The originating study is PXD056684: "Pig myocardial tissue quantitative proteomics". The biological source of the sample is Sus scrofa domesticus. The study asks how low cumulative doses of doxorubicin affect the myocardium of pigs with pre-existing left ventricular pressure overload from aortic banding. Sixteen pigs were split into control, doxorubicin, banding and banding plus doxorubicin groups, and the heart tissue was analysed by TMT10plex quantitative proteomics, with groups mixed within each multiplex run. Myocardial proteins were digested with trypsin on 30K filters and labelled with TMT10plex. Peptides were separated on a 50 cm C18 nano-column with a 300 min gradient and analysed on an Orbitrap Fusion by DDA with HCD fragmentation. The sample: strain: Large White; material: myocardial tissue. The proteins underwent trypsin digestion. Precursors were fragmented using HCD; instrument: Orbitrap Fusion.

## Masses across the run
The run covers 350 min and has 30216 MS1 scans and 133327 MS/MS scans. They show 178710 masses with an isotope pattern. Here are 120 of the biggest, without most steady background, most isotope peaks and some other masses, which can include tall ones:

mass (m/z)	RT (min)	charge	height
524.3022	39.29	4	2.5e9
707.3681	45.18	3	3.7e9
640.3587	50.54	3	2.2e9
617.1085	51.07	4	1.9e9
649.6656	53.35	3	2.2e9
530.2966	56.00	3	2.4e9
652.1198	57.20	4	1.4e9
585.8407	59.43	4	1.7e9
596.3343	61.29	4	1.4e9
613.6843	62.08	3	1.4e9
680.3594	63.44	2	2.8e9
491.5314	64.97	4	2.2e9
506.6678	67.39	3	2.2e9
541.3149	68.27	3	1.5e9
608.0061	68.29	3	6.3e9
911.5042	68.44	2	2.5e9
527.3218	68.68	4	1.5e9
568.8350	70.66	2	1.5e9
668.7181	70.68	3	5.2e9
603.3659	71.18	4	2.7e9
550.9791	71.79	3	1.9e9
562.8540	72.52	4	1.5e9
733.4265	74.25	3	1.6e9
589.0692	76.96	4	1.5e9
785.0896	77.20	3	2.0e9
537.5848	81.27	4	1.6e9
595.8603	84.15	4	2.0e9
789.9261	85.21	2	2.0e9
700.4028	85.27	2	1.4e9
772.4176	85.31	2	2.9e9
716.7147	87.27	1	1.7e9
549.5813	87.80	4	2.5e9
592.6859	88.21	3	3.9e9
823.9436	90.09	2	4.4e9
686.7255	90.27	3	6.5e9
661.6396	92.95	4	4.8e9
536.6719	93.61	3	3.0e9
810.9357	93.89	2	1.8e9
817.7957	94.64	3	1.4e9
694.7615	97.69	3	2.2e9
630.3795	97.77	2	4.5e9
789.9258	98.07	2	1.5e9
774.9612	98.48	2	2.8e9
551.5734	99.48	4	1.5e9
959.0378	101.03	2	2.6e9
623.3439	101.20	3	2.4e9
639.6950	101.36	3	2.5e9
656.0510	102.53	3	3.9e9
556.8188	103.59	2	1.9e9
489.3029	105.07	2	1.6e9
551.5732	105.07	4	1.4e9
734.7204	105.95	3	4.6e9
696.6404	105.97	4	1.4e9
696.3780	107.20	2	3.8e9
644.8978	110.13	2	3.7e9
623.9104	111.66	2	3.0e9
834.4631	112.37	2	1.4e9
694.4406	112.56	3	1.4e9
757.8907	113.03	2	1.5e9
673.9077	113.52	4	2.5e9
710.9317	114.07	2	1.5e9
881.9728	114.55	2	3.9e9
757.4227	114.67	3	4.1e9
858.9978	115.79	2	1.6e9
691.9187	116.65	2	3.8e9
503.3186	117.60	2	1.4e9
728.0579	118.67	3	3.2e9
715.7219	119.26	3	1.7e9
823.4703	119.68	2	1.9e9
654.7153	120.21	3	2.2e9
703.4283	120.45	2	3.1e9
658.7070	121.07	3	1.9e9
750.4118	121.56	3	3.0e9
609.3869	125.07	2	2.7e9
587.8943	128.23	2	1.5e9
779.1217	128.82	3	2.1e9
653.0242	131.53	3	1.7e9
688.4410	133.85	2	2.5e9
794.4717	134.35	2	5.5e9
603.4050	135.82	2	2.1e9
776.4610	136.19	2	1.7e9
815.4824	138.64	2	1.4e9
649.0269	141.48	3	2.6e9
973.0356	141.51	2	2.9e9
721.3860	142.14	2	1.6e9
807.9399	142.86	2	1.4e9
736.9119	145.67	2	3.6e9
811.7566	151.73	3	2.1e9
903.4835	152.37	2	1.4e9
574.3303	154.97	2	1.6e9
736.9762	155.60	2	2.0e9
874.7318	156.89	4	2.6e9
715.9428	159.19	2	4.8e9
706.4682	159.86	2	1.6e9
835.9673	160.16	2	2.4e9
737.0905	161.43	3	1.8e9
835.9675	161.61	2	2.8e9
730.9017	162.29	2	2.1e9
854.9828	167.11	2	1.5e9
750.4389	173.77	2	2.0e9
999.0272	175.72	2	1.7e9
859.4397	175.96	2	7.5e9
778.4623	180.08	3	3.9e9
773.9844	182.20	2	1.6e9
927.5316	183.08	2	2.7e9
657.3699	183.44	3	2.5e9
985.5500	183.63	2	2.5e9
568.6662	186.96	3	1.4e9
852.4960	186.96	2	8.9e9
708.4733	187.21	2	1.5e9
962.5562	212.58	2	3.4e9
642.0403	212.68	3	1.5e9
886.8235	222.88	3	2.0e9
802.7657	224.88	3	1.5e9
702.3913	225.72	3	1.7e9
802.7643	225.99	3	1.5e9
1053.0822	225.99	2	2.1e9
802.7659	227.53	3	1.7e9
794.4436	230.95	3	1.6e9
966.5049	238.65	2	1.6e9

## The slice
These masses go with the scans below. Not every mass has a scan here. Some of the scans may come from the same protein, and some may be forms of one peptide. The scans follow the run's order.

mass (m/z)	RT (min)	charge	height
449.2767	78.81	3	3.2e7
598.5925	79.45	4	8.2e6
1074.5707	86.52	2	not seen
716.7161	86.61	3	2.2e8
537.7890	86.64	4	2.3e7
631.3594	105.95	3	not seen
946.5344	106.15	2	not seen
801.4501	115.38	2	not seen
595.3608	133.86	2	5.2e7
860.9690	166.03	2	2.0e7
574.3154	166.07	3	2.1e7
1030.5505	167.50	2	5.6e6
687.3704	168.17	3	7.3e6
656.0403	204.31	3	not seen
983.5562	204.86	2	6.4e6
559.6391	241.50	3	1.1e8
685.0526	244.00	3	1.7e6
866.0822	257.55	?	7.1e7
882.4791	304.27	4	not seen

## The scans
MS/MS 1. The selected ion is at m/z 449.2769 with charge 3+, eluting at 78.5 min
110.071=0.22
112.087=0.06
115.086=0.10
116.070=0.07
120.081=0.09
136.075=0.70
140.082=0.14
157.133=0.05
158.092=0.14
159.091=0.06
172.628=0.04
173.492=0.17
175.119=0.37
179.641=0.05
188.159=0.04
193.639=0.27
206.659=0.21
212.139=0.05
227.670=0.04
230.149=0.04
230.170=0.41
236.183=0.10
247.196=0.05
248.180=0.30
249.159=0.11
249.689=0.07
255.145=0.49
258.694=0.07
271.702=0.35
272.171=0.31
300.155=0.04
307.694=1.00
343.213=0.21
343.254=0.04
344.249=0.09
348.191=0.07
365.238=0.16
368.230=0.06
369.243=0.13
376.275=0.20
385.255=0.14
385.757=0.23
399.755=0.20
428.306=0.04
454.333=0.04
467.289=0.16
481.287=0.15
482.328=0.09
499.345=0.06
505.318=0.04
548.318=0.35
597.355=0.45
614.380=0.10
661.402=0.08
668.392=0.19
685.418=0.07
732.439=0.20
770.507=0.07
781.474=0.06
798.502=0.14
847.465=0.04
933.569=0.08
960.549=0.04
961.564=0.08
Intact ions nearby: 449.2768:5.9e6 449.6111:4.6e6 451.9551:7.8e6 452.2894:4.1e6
Suggested sequence: (tmt)-RIDALYLPR [99%]
Protein: Serpin A3-8 (LOC396685, A0A4X1SFV1)
Marked peaks: 112.087 immonium R-NH3; 136.075 immonium Y; 158.092 y1-NH3; 175.119 y1; 193.639 b1(2+); 230.170 cleaved tag; 255.145 y2-NH3; 272.171 y2; 300.155 int. IDA; 307.694 b3(2+); 343.213 b4(2+); 348.191 int. ALY; 368.230 y3-NH3; 385.255 y3; 399.755 b5(2+); 481.287 b6(2+); 482.328 b2-NH3; 548.318 y4; 597.355 b3-NH3; 614.380 b3; 661.402 y5; 668.392 b4-NH3; 685.418 b4; 732.439 y6; 770.507 a5; 781.474 b5-NH3; 798.502 b5; 847.465 y7; 933.569 a6; 960.549 y8; 961.564 b6

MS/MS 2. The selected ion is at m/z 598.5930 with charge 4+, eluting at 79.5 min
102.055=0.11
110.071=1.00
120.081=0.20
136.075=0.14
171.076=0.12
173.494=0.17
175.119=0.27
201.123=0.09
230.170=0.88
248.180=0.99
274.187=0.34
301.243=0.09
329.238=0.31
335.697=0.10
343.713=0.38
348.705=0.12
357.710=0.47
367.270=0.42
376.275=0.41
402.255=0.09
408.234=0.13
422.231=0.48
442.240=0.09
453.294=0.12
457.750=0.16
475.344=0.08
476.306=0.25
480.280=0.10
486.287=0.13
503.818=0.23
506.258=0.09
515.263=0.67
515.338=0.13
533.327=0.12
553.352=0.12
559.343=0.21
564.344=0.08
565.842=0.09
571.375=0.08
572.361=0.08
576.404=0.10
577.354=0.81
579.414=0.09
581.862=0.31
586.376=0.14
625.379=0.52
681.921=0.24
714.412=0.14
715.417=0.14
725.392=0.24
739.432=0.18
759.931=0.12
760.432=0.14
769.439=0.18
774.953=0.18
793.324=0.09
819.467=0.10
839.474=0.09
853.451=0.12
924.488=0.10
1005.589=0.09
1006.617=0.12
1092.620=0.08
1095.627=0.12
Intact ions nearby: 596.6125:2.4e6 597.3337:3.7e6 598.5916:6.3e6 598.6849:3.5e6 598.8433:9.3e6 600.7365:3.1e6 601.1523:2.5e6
Suggested sequence: (tmt)-VFTHEADLSGVTGDK(tmt)K(tmt) [99%]
Protein: a variant or close relative of Serpin A3-8 (LOC396685, A0A4X1SFV1)
Marked peaks: 102.055 immonium E; 110.071 immonium H; 120.081 immonium F; 201.123 int. LS; 230.170 cleaved tag; 301.243 a1; 329.238 b1; 348.705 b4-H2O(2+); 357.710 b4(2+); 367.270 y2(2+); 376.275 y1; 422.231 b5(2+); 453.294 y4(2+); 457.750 b6(2+); 476.306 b2; 503.818 y5(2+); 506.258 b7-H2O(2+); 515.263 b7(2+); 553.352 y6(2+); 559.343 b3-H2O; 577.354 b3; 581.862 y7(2+); 625.379 y8(2+); 681.921 y9(2+); 714.412 b4; 739.432 y10(2+); 774.953 y11(2+); 839.474 y12(2+)

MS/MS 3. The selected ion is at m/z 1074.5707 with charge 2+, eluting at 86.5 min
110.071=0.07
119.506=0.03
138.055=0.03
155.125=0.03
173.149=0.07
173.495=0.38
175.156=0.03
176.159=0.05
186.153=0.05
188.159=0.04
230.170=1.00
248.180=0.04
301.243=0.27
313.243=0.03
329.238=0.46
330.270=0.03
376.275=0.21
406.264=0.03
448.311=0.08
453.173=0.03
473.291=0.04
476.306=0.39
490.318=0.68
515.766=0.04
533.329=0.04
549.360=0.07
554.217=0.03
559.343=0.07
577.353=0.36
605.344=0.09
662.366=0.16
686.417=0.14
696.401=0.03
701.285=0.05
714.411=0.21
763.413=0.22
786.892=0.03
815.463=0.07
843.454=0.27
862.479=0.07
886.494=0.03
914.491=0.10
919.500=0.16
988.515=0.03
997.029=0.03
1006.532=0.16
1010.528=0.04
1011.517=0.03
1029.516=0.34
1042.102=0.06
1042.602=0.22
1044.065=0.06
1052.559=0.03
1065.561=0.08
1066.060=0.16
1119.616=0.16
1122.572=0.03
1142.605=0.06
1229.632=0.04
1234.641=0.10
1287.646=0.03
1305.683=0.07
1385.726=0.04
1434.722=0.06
Suggested sequence: (tmt)-VFTHEADLSGVTGDNK(tmt) [99%]
Protein: Serpin A3-8 (LOC396685, A0A4X1SFV1)
Marked peaks: 110.071 immonium H; 230.170 cleaved tag; 301.243 a1; 329.238 b1; 376.275 y1; 448.311 a2; 453.173 int. HEAD; 473.291 y2-NH3; 476.306 b2; 490.318 y2; 549.360 a3; 559.343 b3-H2O; 577.353 b3; 605.344 y3; 662.366 y4; 686.417 a4; 696.401 b4-H2O; 714.411 b4; 763.413 y5; 815.463 a5; 843.454 b5; 862.479 y6; 886.494 a6; 914.491 b6; 919.500 y7; 988.515 y8-H2O; 1006.532 y8; 1029.516 b7; 1065.561 p-H2O(2+); 1066.060 p-NH3(2+); 1119.616 y9; 1142.605 b8; 1229.632 b9; 1234.641 y10; 1305.683 y11; 1385.726 b11; 1434.722 y12

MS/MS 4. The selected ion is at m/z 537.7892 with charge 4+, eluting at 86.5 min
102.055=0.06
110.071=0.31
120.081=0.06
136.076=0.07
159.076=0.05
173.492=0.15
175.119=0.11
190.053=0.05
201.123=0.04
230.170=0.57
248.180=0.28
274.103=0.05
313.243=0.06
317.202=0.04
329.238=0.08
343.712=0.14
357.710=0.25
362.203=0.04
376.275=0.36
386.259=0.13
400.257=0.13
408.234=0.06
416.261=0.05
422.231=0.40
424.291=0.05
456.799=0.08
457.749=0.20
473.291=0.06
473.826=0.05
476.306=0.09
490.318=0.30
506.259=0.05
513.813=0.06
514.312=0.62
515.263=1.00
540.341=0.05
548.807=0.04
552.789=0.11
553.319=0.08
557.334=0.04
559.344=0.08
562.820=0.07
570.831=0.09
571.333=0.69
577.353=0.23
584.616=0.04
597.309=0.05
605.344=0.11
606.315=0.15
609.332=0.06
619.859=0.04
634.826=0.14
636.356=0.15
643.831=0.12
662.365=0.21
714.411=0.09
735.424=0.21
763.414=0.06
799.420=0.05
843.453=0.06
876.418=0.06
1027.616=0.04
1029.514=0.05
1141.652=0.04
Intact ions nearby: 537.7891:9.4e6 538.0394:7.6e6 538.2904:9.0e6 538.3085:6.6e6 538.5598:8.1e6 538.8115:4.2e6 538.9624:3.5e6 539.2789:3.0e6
The same neutral mass as scan 3, at another charge and at about the same time. Recurring here: scan 3's b4, b5, b7, y1, y2, y3, y4 and y5.
Suggested sequence: (tmt)-VFTHEADLSGVTGDNK(tmt) [99%]
Protein: Serpin A3-8 (LOC396685, A0A4X1SFV1)
Marked peaks: 102.055 immonium E; 110.071 immonium H; 120.081 immonium F; 159.076 int. TG; 201.123 int. LS; 230.170 cleaved tag; 274.103 int. TGD; 329.238 b1; 357.710 b4(2+); 376.275 y1; 422.231 b5(2+); 457.749 b6(2+); 473.291 y2-NH3; 476.306 b2; 490.318 y2; 506.259 b7-H2O(2+); 515.263 b7(2+); 559.344 b3-H2O; 577.353 b3; 605.344 y3; 606.315 b9-H2O(2+); 634.826 b10-H2O(2+); 643.831 b10(2+); 662.365 y4; 714.411 b4; 763.414 y5; 843.453 b5; 1029.514 b7

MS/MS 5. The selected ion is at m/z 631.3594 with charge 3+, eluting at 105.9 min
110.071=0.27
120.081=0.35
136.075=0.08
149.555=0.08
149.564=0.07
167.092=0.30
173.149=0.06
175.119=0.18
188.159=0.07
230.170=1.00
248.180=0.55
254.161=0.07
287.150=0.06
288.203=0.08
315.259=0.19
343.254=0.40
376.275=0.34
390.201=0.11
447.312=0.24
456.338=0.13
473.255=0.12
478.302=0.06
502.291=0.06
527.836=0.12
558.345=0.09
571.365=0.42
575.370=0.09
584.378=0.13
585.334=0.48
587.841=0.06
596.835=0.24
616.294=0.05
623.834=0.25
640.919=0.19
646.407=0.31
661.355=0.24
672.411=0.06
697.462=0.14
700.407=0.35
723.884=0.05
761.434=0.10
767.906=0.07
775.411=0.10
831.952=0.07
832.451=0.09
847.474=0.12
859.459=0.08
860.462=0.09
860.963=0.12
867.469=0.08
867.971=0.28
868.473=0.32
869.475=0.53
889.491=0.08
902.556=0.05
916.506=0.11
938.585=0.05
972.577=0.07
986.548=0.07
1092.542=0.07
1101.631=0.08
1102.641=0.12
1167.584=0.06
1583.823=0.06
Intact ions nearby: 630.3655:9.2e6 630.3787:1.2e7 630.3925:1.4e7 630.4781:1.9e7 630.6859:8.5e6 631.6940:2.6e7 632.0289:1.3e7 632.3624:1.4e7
Suggested sequence: (tmt)-LLDEFRQDAQAK(tmt) [99%]
Protein: Serpin A3-8 (LOC396685, A0A4X1SFV1)
Marked peaks: 120.081 immonium F; 230.170 cleaved tag; 315.259 a1; 343.254 b1; 376.275 y1; 447.312 y2; 456.338 b2; 502.291 b6(2+); 558.345 y3-NH3; 571.365 b3; 575.370 y3; 596.835 y8(2+); 623.834 b8(2+); 646.407 y4; 661.355 y9(2+); 672.411 a4; 700.407 b4; 761.434 y5; 775.411 y11(2+); 847.474 b5; 889.491 y6; 986.548 b6-NH3

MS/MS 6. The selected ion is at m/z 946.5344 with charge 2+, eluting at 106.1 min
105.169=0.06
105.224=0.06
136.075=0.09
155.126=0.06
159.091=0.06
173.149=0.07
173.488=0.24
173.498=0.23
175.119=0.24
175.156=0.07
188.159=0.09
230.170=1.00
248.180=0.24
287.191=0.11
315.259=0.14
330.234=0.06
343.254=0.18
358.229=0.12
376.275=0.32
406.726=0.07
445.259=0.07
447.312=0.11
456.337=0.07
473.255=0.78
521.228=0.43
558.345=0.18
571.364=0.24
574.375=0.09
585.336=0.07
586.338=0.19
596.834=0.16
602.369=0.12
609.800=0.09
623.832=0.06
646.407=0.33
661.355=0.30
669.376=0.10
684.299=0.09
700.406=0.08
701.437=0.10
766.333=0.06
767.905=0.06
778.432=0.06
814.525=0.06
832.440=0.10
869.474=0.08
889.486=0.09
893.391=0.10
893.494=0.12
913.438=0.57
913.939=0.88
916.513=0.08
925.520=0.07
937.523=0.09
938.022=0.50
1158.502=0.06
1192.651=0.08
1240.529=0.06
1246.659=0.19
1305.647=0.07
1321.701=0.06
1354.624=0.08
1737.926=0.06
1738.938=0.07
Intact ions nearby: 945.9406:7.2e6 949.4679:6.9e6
Same neutral mass as scan 5, at another charge and at about the same time. Shared peaks include scan 5's b4, b8(2+), y1, y2, y4, y6, y8(2+) and y9(2+).
Suggested sequence: (tmt)-LLDEFRQDAQAK(tmt) [99%]
Protein: Serpin A3-8 (LOC396685, A0A4X1SFV1)
Marked peaks: 230.170 cleaved tag; 315.259 a1; 343.254 b1; 376.275 y1; 447.312 y2; 456.337 b2; 558.345 y3-NH3; 571.364 b3; 596.834 y8(2+); 623.832 b8(2+); 646.407 y4; 661.355 y9(2+); 700.406 b4; 889.486 y6; 937.523 p-H2O(2+); 938.022 p-NH3(2+); 1192.651 y8; 1246.659 b8; 1321.701 y9

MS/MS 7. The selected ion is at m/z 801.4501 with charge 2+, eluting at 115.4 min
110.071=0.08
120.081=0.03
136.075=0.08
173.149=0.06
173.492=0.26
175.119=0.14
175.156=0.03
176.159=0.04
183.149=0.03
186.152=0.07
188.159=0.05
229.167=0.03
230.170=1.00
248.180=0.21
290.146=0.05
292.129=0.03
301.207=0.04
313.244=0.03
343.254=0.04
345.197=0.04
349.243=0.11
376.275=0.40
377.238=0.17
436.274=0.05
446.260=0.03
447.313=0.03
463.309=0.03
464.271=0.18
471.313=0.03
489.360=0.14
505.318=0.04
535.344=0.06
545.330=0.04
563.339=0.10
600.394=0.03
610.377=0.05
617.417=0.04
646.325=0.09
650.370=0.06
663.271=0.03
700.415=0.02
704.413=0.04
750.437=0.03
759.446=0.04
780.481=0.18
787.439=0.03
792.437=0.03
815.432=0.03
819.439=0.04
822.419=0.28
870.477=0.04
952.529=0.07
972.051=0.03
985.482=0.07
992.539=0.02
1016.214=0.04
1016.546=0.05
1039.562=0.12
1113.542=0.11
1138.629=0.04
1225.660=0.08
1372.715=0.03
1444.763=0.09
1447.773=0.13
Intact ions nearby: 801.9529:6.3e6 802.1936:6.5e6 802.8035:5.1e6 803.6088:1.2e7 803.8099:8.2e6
Suggested sequence: (tmt)-FSVSGDYQLK(tmt) [99%]
Protein: Serpin A3-8 (LOC396685, A0A4X1SFV1)
Marked peaks: 120.081 immonium F; 136.075 immonium Y; 230.170 cleaved tag; 292.129 int. YQ; 349.243 a1; 376.275 y1; 377.238 b1; 436.274 a2; 446.260 b2-H2O; 464.271 b2; 489.360 y2; 535.344 a3; 545.330 b3-H2O; 563.339 b3; 600.394 y3-NH3; 617.417 y3; 650.370 b4; 780.481 y4; 792.437 p-H2O(2+); 822.419 b6; 952.529 y6; 985.482 b7; 1039.562 y7; 1113.542 b8; 1138.629 y8; 1225.660 y9

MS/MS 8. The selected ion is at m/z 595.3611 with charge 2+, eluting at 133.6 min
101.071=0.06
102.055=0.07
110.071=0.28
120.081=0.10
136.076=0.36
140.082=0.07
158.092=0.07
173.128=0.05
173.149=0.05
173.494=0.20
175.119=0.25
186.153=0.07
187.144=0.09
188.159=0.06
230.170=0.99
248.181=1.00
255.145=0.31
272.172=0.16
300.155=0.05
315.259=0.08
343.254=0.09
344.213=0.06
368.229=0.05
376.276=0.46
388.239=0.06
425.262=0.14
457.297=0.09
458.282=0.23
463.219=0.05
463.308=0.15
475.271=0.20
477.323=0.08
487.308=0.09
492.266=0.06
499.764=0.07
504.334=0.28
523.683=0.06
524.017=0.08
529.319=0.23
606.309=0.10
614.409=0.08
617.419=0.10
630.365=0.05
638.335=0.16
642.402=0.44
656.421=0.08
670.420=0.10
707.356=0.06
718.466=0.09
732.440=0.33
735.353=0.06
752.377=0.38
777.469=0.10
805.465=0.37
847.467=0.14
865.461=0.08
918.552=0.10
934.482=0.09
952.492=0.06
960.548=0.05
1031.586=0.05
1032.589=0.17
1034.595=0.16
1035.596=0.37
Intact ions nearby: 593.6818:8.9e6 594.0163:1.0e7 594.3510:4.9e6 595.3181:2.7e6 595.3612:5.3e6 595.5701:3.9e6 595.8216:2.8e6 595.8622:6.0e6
Relative to scan 1, this peptide measures about 156.10 Da lighter. The peaks in common include scan 1's y1, y2, y6 and y7. Moved by the same mass: that scan's b3 to 458.282 (b2 here), b4 to 529.319 (b3 here), b5 to 642.402 (b4 here), b6 to 805.465 (b5 here).
Suggested sequence: (tmt)-IDALYLPR [99%]
Protein: Serpin A3-8 (LOC396685, A0A4X1SFV1)
Marked peaks: 136.076 immonium Y; 158.092 y1-NH3; 175.119 y1; 230.170 cleaved tag; 255.145 y2-NH3; 272.172 y2; 300.155 int. DAL; 315.259 a1; 343.254 b1; 368.229 y3-NH3; 458.282 b2; 463.219 int. DALY; 529.319 b3; 614.409 a4; 642.402 b4; 732.440 y6; 777.469 a5; 805.465 b5; 847.467 y7; 918.552 b6
Another precursor seems to contribute: (tmt)-SASYNLSLTLQK(tmt) (3+), giving 376.276 y1; 388.239 b2; 475.271 b3; 504.334 y2; 617.419 y3; 638.335 b4; 718.466 y4; 752.377 b5; 865.461 b6; 952.492 b7

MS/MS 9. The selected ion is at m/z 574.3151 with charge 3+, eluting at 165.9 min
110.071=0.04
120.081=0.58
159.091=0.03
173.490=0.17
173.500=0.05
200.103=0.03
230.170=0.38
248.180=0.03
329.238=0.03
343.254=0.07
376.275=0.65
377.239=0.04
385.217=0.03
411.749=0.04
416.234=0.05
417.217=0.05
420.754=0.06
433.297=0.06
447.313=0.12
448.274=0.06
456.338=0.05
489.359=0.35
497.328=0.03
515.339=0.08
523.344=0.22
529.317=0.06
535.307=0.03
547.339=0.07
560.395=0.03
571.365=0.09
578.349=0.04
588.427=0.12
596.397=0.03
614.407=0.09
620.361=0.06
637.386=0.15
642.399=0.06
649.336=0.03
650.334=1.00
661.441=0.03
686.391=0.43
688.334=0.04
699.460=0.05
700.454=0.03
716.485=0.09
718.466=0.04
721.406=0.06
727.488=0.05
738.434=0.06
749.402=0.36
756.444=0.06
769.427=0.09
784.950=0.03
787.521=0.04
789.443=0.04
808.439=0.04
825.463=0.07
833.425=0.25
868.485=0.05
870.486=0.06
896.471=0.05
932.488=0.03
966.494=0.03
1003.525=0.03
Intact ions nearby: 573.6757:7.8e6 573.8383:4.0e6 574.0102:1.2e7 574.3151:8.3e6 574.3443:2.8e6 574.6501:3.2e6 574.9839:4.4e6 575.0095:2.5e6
Suggested sequence: (tmt)-FASDVFSTNFK(tmt) [99%]
Protein: Serpin A3-8 (LOC396685, A0A4X1SFV1)
Marked peaks: 120.081 immonium F; 230.170 cleaved tag; 376.275 y1; 377.239 b1; 448.274 b2; 523.344 y2; 535.307 b3; 620.361 y3-NH3; 637.386 y3; 650.334 b4; 721.406 y4-NH3; 738.434 y4; 749.402 b5; 808.439 y5-NH3; 825.463 y5; 896.471 b6
Another precursor seems to contribute: (tmt)-LIDDM(ox)VAQVLK(tmt) (3+), giving 456.338 b2; 489.359 y2; 571.365 b3; 588.427 y3; 686.391 b4; 716.485 y4; 787.521 y5; 833.425 b5

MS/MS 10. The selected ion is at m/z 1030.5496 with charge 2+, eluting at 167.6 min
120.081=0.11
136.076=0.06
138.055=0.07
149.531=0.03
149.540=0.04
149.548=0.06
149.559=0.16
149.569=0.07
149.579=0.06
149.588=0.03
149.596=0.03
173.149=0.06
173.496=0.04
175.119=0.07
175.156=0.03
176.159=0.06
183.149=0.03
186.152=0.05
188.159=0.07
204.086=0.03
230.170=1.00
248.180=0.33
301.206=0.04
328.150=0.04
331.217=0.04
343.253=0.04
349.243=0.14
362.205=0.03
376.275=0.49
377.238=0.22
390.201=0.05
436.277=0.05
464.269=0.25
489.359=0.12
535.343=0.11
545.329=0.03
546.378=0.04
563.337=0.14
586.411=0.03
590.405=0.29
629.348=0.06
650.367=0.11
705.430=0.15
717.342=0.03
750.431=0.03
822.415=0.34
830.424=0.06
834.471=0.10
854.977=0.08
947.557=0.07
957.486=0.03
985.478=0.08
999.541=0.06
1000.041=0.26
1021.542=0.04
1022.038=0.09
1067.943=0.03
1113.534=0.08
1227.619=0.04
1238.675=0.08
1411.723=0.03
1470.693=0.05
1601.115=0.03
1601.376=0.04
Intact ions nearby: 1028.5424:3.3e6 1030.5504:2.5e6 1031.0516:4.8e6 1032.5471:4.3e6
Suggested sequence: (tmt)-FSVSGDYQLEDTLK(tmt) [99%]
Protein: a variant or close relative of Serpin A3-8 (LOC396685, A0A4X1SFV1)
Marked peaks: 120.081 immonium F; 136.076 immonium Y; 230.170 cleaved tag; 349.243 a1; 376.275 y1; 377.238 b1; 436.277 a2; 464.269 b2; 489.359 y2; 535.343 a3; 545.329 b3-H2O; 563.337 b3; 590.405 y3; 650.367 b4; 705.430 y4; 822.415 b6; 834.471 y5; 947.557 y6; 957.486 a7; 985.478 b7; 1021.542 p-H2O(2+); 1022.038 p-NH3(2+); 1113.534 b8; 1238.675 y8; 1470.693 b11

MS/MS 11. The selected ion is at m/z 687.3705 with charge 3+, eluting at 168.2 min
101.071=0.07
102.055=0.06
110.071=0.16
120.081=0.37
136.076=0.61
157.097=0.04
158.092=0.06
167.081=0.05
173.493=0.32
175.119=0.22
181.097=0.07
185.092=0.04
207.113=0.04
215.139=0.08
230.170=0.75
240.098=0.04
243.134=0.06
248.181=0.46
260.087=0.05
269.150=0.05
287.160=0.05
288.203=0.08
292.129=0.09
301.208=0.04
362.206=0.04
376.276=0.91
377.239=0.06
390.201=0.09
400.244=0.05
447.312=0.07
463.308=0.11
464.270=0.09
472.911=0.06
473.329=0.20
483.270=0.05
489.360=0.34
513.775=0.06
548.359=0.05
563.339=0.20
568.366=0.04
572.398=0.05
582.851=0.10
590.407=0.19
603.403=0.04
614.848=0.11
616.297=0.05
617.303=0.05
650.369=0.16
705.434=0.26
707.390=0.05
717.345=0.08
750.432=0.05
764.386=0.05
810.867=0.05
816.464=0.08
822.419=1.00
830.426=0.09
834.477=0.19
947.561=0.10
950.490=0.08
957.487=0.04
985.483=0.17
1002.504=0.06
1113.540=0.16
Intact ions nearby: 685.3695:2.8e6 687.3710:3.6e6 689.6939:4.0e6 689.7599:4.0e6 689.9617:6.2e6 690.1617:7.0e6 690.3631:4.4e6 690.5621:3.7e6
The same neutral mass as scan 10, at another charge. Shared peaks include that scan's b7, b8, y1, y2, y3, y4, y5 and y6.
Suggested sequence: (tmt)-FSVSGDYQLEDTLK(tmt) [99%]
Protein: a variant or close relative of Serpin A3-8 (LOC396685, A0A4X1SFV1)
Marked peaks: 101.071 immonium Q; 102.055 immonium E; 120.081 immonium F; 136.076 immonium Y; 215.139 int. TL; 230.170 cleaved tag; 243.134 int. LE; 260.087 int. SGD; 292.129 int. YQ; 376.276 y1; 377.239 b1; 464.270 b2; 489.360 y2; 563.339 b3; 572.398 y3-H2O; 590.407 y3; 650.369 b4; 705.434 y4; 707.390 b5; 816.464 y5-H2O; 822.419 b6; 834.477 y5; 947.561 y6; 957.487 a7; 985.483 b7; 1113.540 b8

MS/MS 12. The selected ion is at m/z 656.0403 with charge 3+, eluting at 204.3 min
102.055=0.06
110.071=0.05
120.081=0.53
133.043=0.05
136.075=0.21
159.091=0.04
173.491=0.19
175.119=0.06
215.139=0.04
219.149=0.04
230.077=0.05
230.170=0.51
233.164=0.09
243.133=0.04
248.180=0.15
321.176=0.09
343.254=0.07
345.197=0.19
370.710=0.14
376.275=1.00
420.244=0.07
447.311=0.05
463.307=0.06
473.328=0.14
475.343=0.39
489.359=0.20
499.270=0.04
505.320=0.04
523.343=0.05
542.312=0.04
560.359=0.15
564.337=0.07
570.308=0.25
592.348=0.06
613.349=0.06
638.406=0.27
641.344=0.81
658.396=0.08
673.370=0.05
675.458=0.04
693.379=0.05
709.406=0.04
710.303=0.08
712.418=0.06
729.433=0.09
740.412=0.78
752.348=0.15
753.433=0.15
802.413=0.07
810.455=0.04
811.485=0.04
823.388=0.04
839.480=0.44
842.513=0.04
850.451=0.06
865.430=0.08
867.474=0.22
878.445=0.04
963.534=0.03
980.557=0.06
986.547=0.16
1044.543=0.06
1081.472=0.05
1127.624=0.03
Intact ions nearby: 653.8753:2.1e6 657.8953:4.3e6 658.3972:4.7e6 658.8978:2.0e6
Suggested sequence: (tmt)-DPGAAVVFINDYVK(tmt) [99%]
Protein: a variant or close relative of Serpin A3-8 (LOC396685, A0A4X1SFV1)
Marked peaks: 120.081 immonium F; 136.075 immonium Y; 230.077 int. ND; 230.170 cleaved tag; 345.197 b1; 376.275 y1; 475.343 y2; 499.270 b3; 542.312 a4; 570.308 b4; 613.349 a5; 638.406 y3; 641.344 b5; 712.418 a6; 740.412 b6; 753.433 y4; 811.485 a7; 839.480 b7; 850.451 y5-NH3; 867.474 y5; 963.534 y6-NH3; 980.557 y6; 986.547 b8; 1127.624 y7

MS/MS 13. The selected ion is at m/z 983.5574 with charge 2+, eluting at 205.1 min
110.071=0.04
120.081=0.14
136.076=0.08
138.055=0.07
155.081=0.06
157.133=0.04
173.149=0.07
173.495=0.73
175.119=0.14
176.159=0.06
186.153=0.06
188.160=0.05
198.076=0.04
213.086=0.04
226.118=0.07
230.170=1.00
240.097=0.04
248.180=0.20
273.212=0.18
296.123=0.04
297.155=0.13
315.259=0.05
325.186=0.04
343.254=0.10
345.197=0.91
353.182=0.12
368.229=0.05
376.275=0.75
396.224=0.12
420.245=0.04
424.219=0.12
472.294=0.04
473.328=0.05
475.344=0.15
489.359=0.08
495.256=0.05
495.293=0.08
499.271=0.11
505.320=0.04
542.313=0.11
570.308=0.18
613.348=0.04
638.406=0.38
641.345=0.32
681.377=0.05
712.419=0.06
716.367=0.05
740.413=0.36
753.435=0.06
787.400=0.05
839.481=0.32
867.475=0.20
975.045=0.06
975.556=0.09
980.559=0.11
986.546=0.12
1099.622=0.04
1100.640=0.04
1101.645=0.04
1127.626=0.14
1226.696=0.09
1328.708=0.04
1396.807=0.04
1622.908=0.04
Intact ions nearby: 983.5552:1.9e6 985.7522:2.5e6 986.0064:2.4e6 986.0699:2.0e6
Same neutral mass as scan 12, at another charge. The peaks in common include that scan's b8, y1, y2, y3, y4, y5, y6 and y7.
Suggested sequence: (tmt)-DPGAAVVFINDYVK(tmt) [99%]
Protein: a variant or close relative of Serpin A3-8 (LOC396685, A0A4X1SFV1)
Marked peaks: 120.081 immonium F; 136.076 immonium Y; 155.081 int. PG; 226.118 int. PGA; 230.170 cleaved tag; 297.155 int. PGAA; 345.197 b1; 376.275 y1; 396.224 int. PGAAV; 475.344 y2; 495.293 int. PGAAVV; 499.271 b3; 542.313 a4; 570.308 b4; 613.348 a5; 638.406 y3; 641.345 b5; 712.419 a6; 740.413 b6; 753.435 y4; 839.481 b7; 867.475 y5; 975.045 p-NH3(2+); 980.559 y6; 986.546 b8; 1127.626 y7; 1226.696 y8; 1328.708 b11; 1396.807 y10

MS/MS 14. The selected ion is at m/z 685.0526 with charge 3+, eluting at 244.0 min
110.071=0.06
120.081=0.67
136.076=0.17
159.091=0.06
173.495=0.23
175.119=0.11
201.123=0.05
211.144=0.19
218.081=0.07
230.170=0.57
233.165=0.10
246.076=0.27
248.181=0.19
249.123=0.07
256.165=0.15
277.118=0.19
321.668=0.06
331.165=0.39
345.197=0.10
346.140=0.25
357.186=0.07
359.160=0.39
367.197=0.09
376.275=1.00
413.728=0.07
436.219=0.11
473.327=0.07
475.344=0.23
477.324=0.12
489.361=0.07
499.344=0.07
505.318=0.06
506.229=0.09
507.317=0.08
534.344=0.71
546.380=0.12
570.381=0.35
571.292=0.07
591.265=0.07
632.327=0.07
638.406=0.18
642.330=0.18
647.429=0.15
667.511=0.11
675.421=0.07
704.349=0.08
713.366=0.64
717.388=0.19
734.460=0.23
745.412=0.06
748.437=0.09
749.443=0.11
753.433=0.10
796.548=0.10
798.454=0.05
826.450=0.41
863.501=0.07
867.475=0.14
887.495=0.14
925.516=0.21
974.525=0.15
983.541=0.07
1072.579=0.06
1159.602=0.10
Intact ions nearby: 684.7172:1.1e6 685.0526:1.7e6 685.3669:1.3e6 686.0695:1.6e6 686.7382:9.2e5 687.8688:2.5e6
Suggested sequence: (tmt)-DPEAAIVFINDYVK(tmt) as its M+1 isotope [99%]
Protein: Serpin A3-8 (LOC396685, A0A4X1SFV1)
Marked peaks: 120.081 immonium F; 136.076 immonium Y; 230.170 cleaved tag; 256.165 int. AAI; 345.197 b1; 376.275 y1; 475.344 y2; 571.292 b3; 638.406 y3; 642.330 b4; 713.366 b5; 753.433 y4; 798.454 a6; 826.450 b6; 867.475 y5; 925.516 b7; 1072.579 b8

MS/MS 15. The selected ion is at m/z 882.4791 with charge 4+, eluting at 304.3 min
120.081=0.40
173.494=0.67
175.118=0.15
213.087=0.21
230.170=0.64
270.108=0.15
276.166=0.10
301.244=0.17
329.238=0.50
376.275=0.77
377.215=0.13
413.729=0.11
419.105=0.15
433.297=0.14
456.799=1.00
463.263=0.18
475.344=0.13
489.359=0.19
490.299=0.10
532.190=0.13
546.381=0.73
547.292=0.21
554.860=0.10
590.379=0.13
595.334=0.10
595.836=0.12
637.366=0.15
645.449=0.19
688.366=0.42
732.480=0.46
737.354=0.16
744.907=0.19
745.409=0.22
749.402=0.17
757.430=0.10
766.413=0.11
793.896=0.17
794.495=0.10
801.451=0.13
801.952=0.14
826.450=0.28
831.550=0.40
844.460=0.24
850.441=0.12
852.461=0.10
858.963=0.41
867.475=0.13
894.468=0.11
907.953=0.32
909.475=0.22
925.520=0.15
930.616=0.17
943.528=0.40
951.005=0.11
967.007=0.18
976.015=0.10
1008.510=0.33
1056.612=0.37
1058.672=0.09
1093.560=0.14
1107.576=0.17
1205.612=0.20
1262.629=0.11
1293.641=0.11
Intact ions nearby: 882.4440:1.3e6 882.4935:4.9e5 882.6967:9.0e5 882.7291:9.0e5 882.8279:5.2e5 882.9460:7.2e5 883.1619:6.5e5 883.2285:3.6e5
Suggested sequence: (tmt)-FASDVFSTNFK(tmt)DPEAAIVFINDYVK(tmt) as its M+2 isotope [90%]
Protein: Serpin A3-8 (LOC396685, A0A4X1SFV1)
Marked peaks: 120.081 immonium F; 230.170 cleaved tag; 376.275 y1; 475.344 y2; 749.402 b5; 850.441 y5-NH3; 867.475 y5; 909.475 b12(2+); 1093.560 b16(2+)

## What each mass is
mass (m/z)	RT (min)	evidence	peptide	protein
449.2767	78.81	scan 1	(tmt)-RIDALYLPR	Serpin A3-8 (A0A4X1SFV1)
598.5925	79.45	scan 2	(tmt)-VFTHEADLSGVTGDK(tmt)K(tmt)	a variant or close relative of Serpin A3-8 (A0A4X1SFV1)
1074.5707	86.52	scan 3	(tmt)-VFTHEADLSGVTGDNK(tmt)	Serpin A3-8 (A0A4X1SFV1)
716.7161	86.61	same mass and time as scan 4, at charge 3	(tmt)-VFTHEADLSGVTGDNK(tmt)	Serpin A3-8 (A0A4X1SFV1)
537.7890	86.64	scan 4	(tmt)-VFTHEADLSGVTGDNK(tmt)	Serpin A3-8 (A0A4X1SFV1)
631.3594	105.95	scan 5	(tmt)-LLDEFRQDAQAK(tmt)	Serpin A3-8 (A0A4X1SFV1)
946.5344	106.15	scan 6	(tmt)-LLDEFRQDAQAK(tmt)	Serpin A3-8 (A0A4X1SFV1)
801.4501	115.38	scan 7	(tmt)-FSVSGDYQLK(tmt)	Serpin A3-8 (A0A4X1SFV1)
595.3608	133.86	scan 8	(tmt)-IDALYLPR	Serpin A3-8 (A0A4X1SFV1)
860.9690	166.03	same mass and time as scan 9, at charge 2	(tmt)-FASDVFSTNFK(tmt)	Serpin A3-8 (A0A4X1SFV1)
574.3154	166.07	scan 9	(tmt)-FASDVFSTNFK(tmt)	Serpin A3-8 (A0A4X1SFV1)
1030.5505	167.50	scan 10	(tmt)-FSVSGDYQLEDTLK(tmt)	a variant or close relative of Serpin A3-8 (A0A4X1SFV1)
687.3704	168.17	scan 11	(tmt)-FSVSGDYQLEDTLK(tmt)	a variant or close relative of Serpin A3-8 (A0A4X1SFV1)
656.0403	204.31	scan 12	(tmt)-DPGAAVVFINDYVK(tmt)	a variant or close relative of Serpin A3-8 (A0A4X1SFV1)
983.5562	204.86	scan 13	(tmt)-DPGAAVVFINDYVK(tmt)	a variant or close relative of Serpin A3-8 (A0A4X1SFV1)
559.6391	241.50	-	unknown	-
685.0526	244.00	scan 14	(tmt)-DPEAAIVFINDYVK(tmt) as its M+1 isotope	Serpin A3-8 (A0A4X1SFV1)
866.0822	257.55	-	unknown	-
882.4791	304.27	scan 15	(tmt)-FASDVFSTNFK(tmt)DPEAAIVFINDYVK(tmt) as its M+2 isotope	Serpin A3-8 (A0A4X1SFV1)

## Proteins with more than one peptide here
- Scans 1, 2, 3, 4, 5, 6, 7, 8, 9, 10, 11, 12, 13, 14 and 15: 11 peptides of Serpin A3-8 (LOC396685, A0A4X1SFV1) or of its close relatives.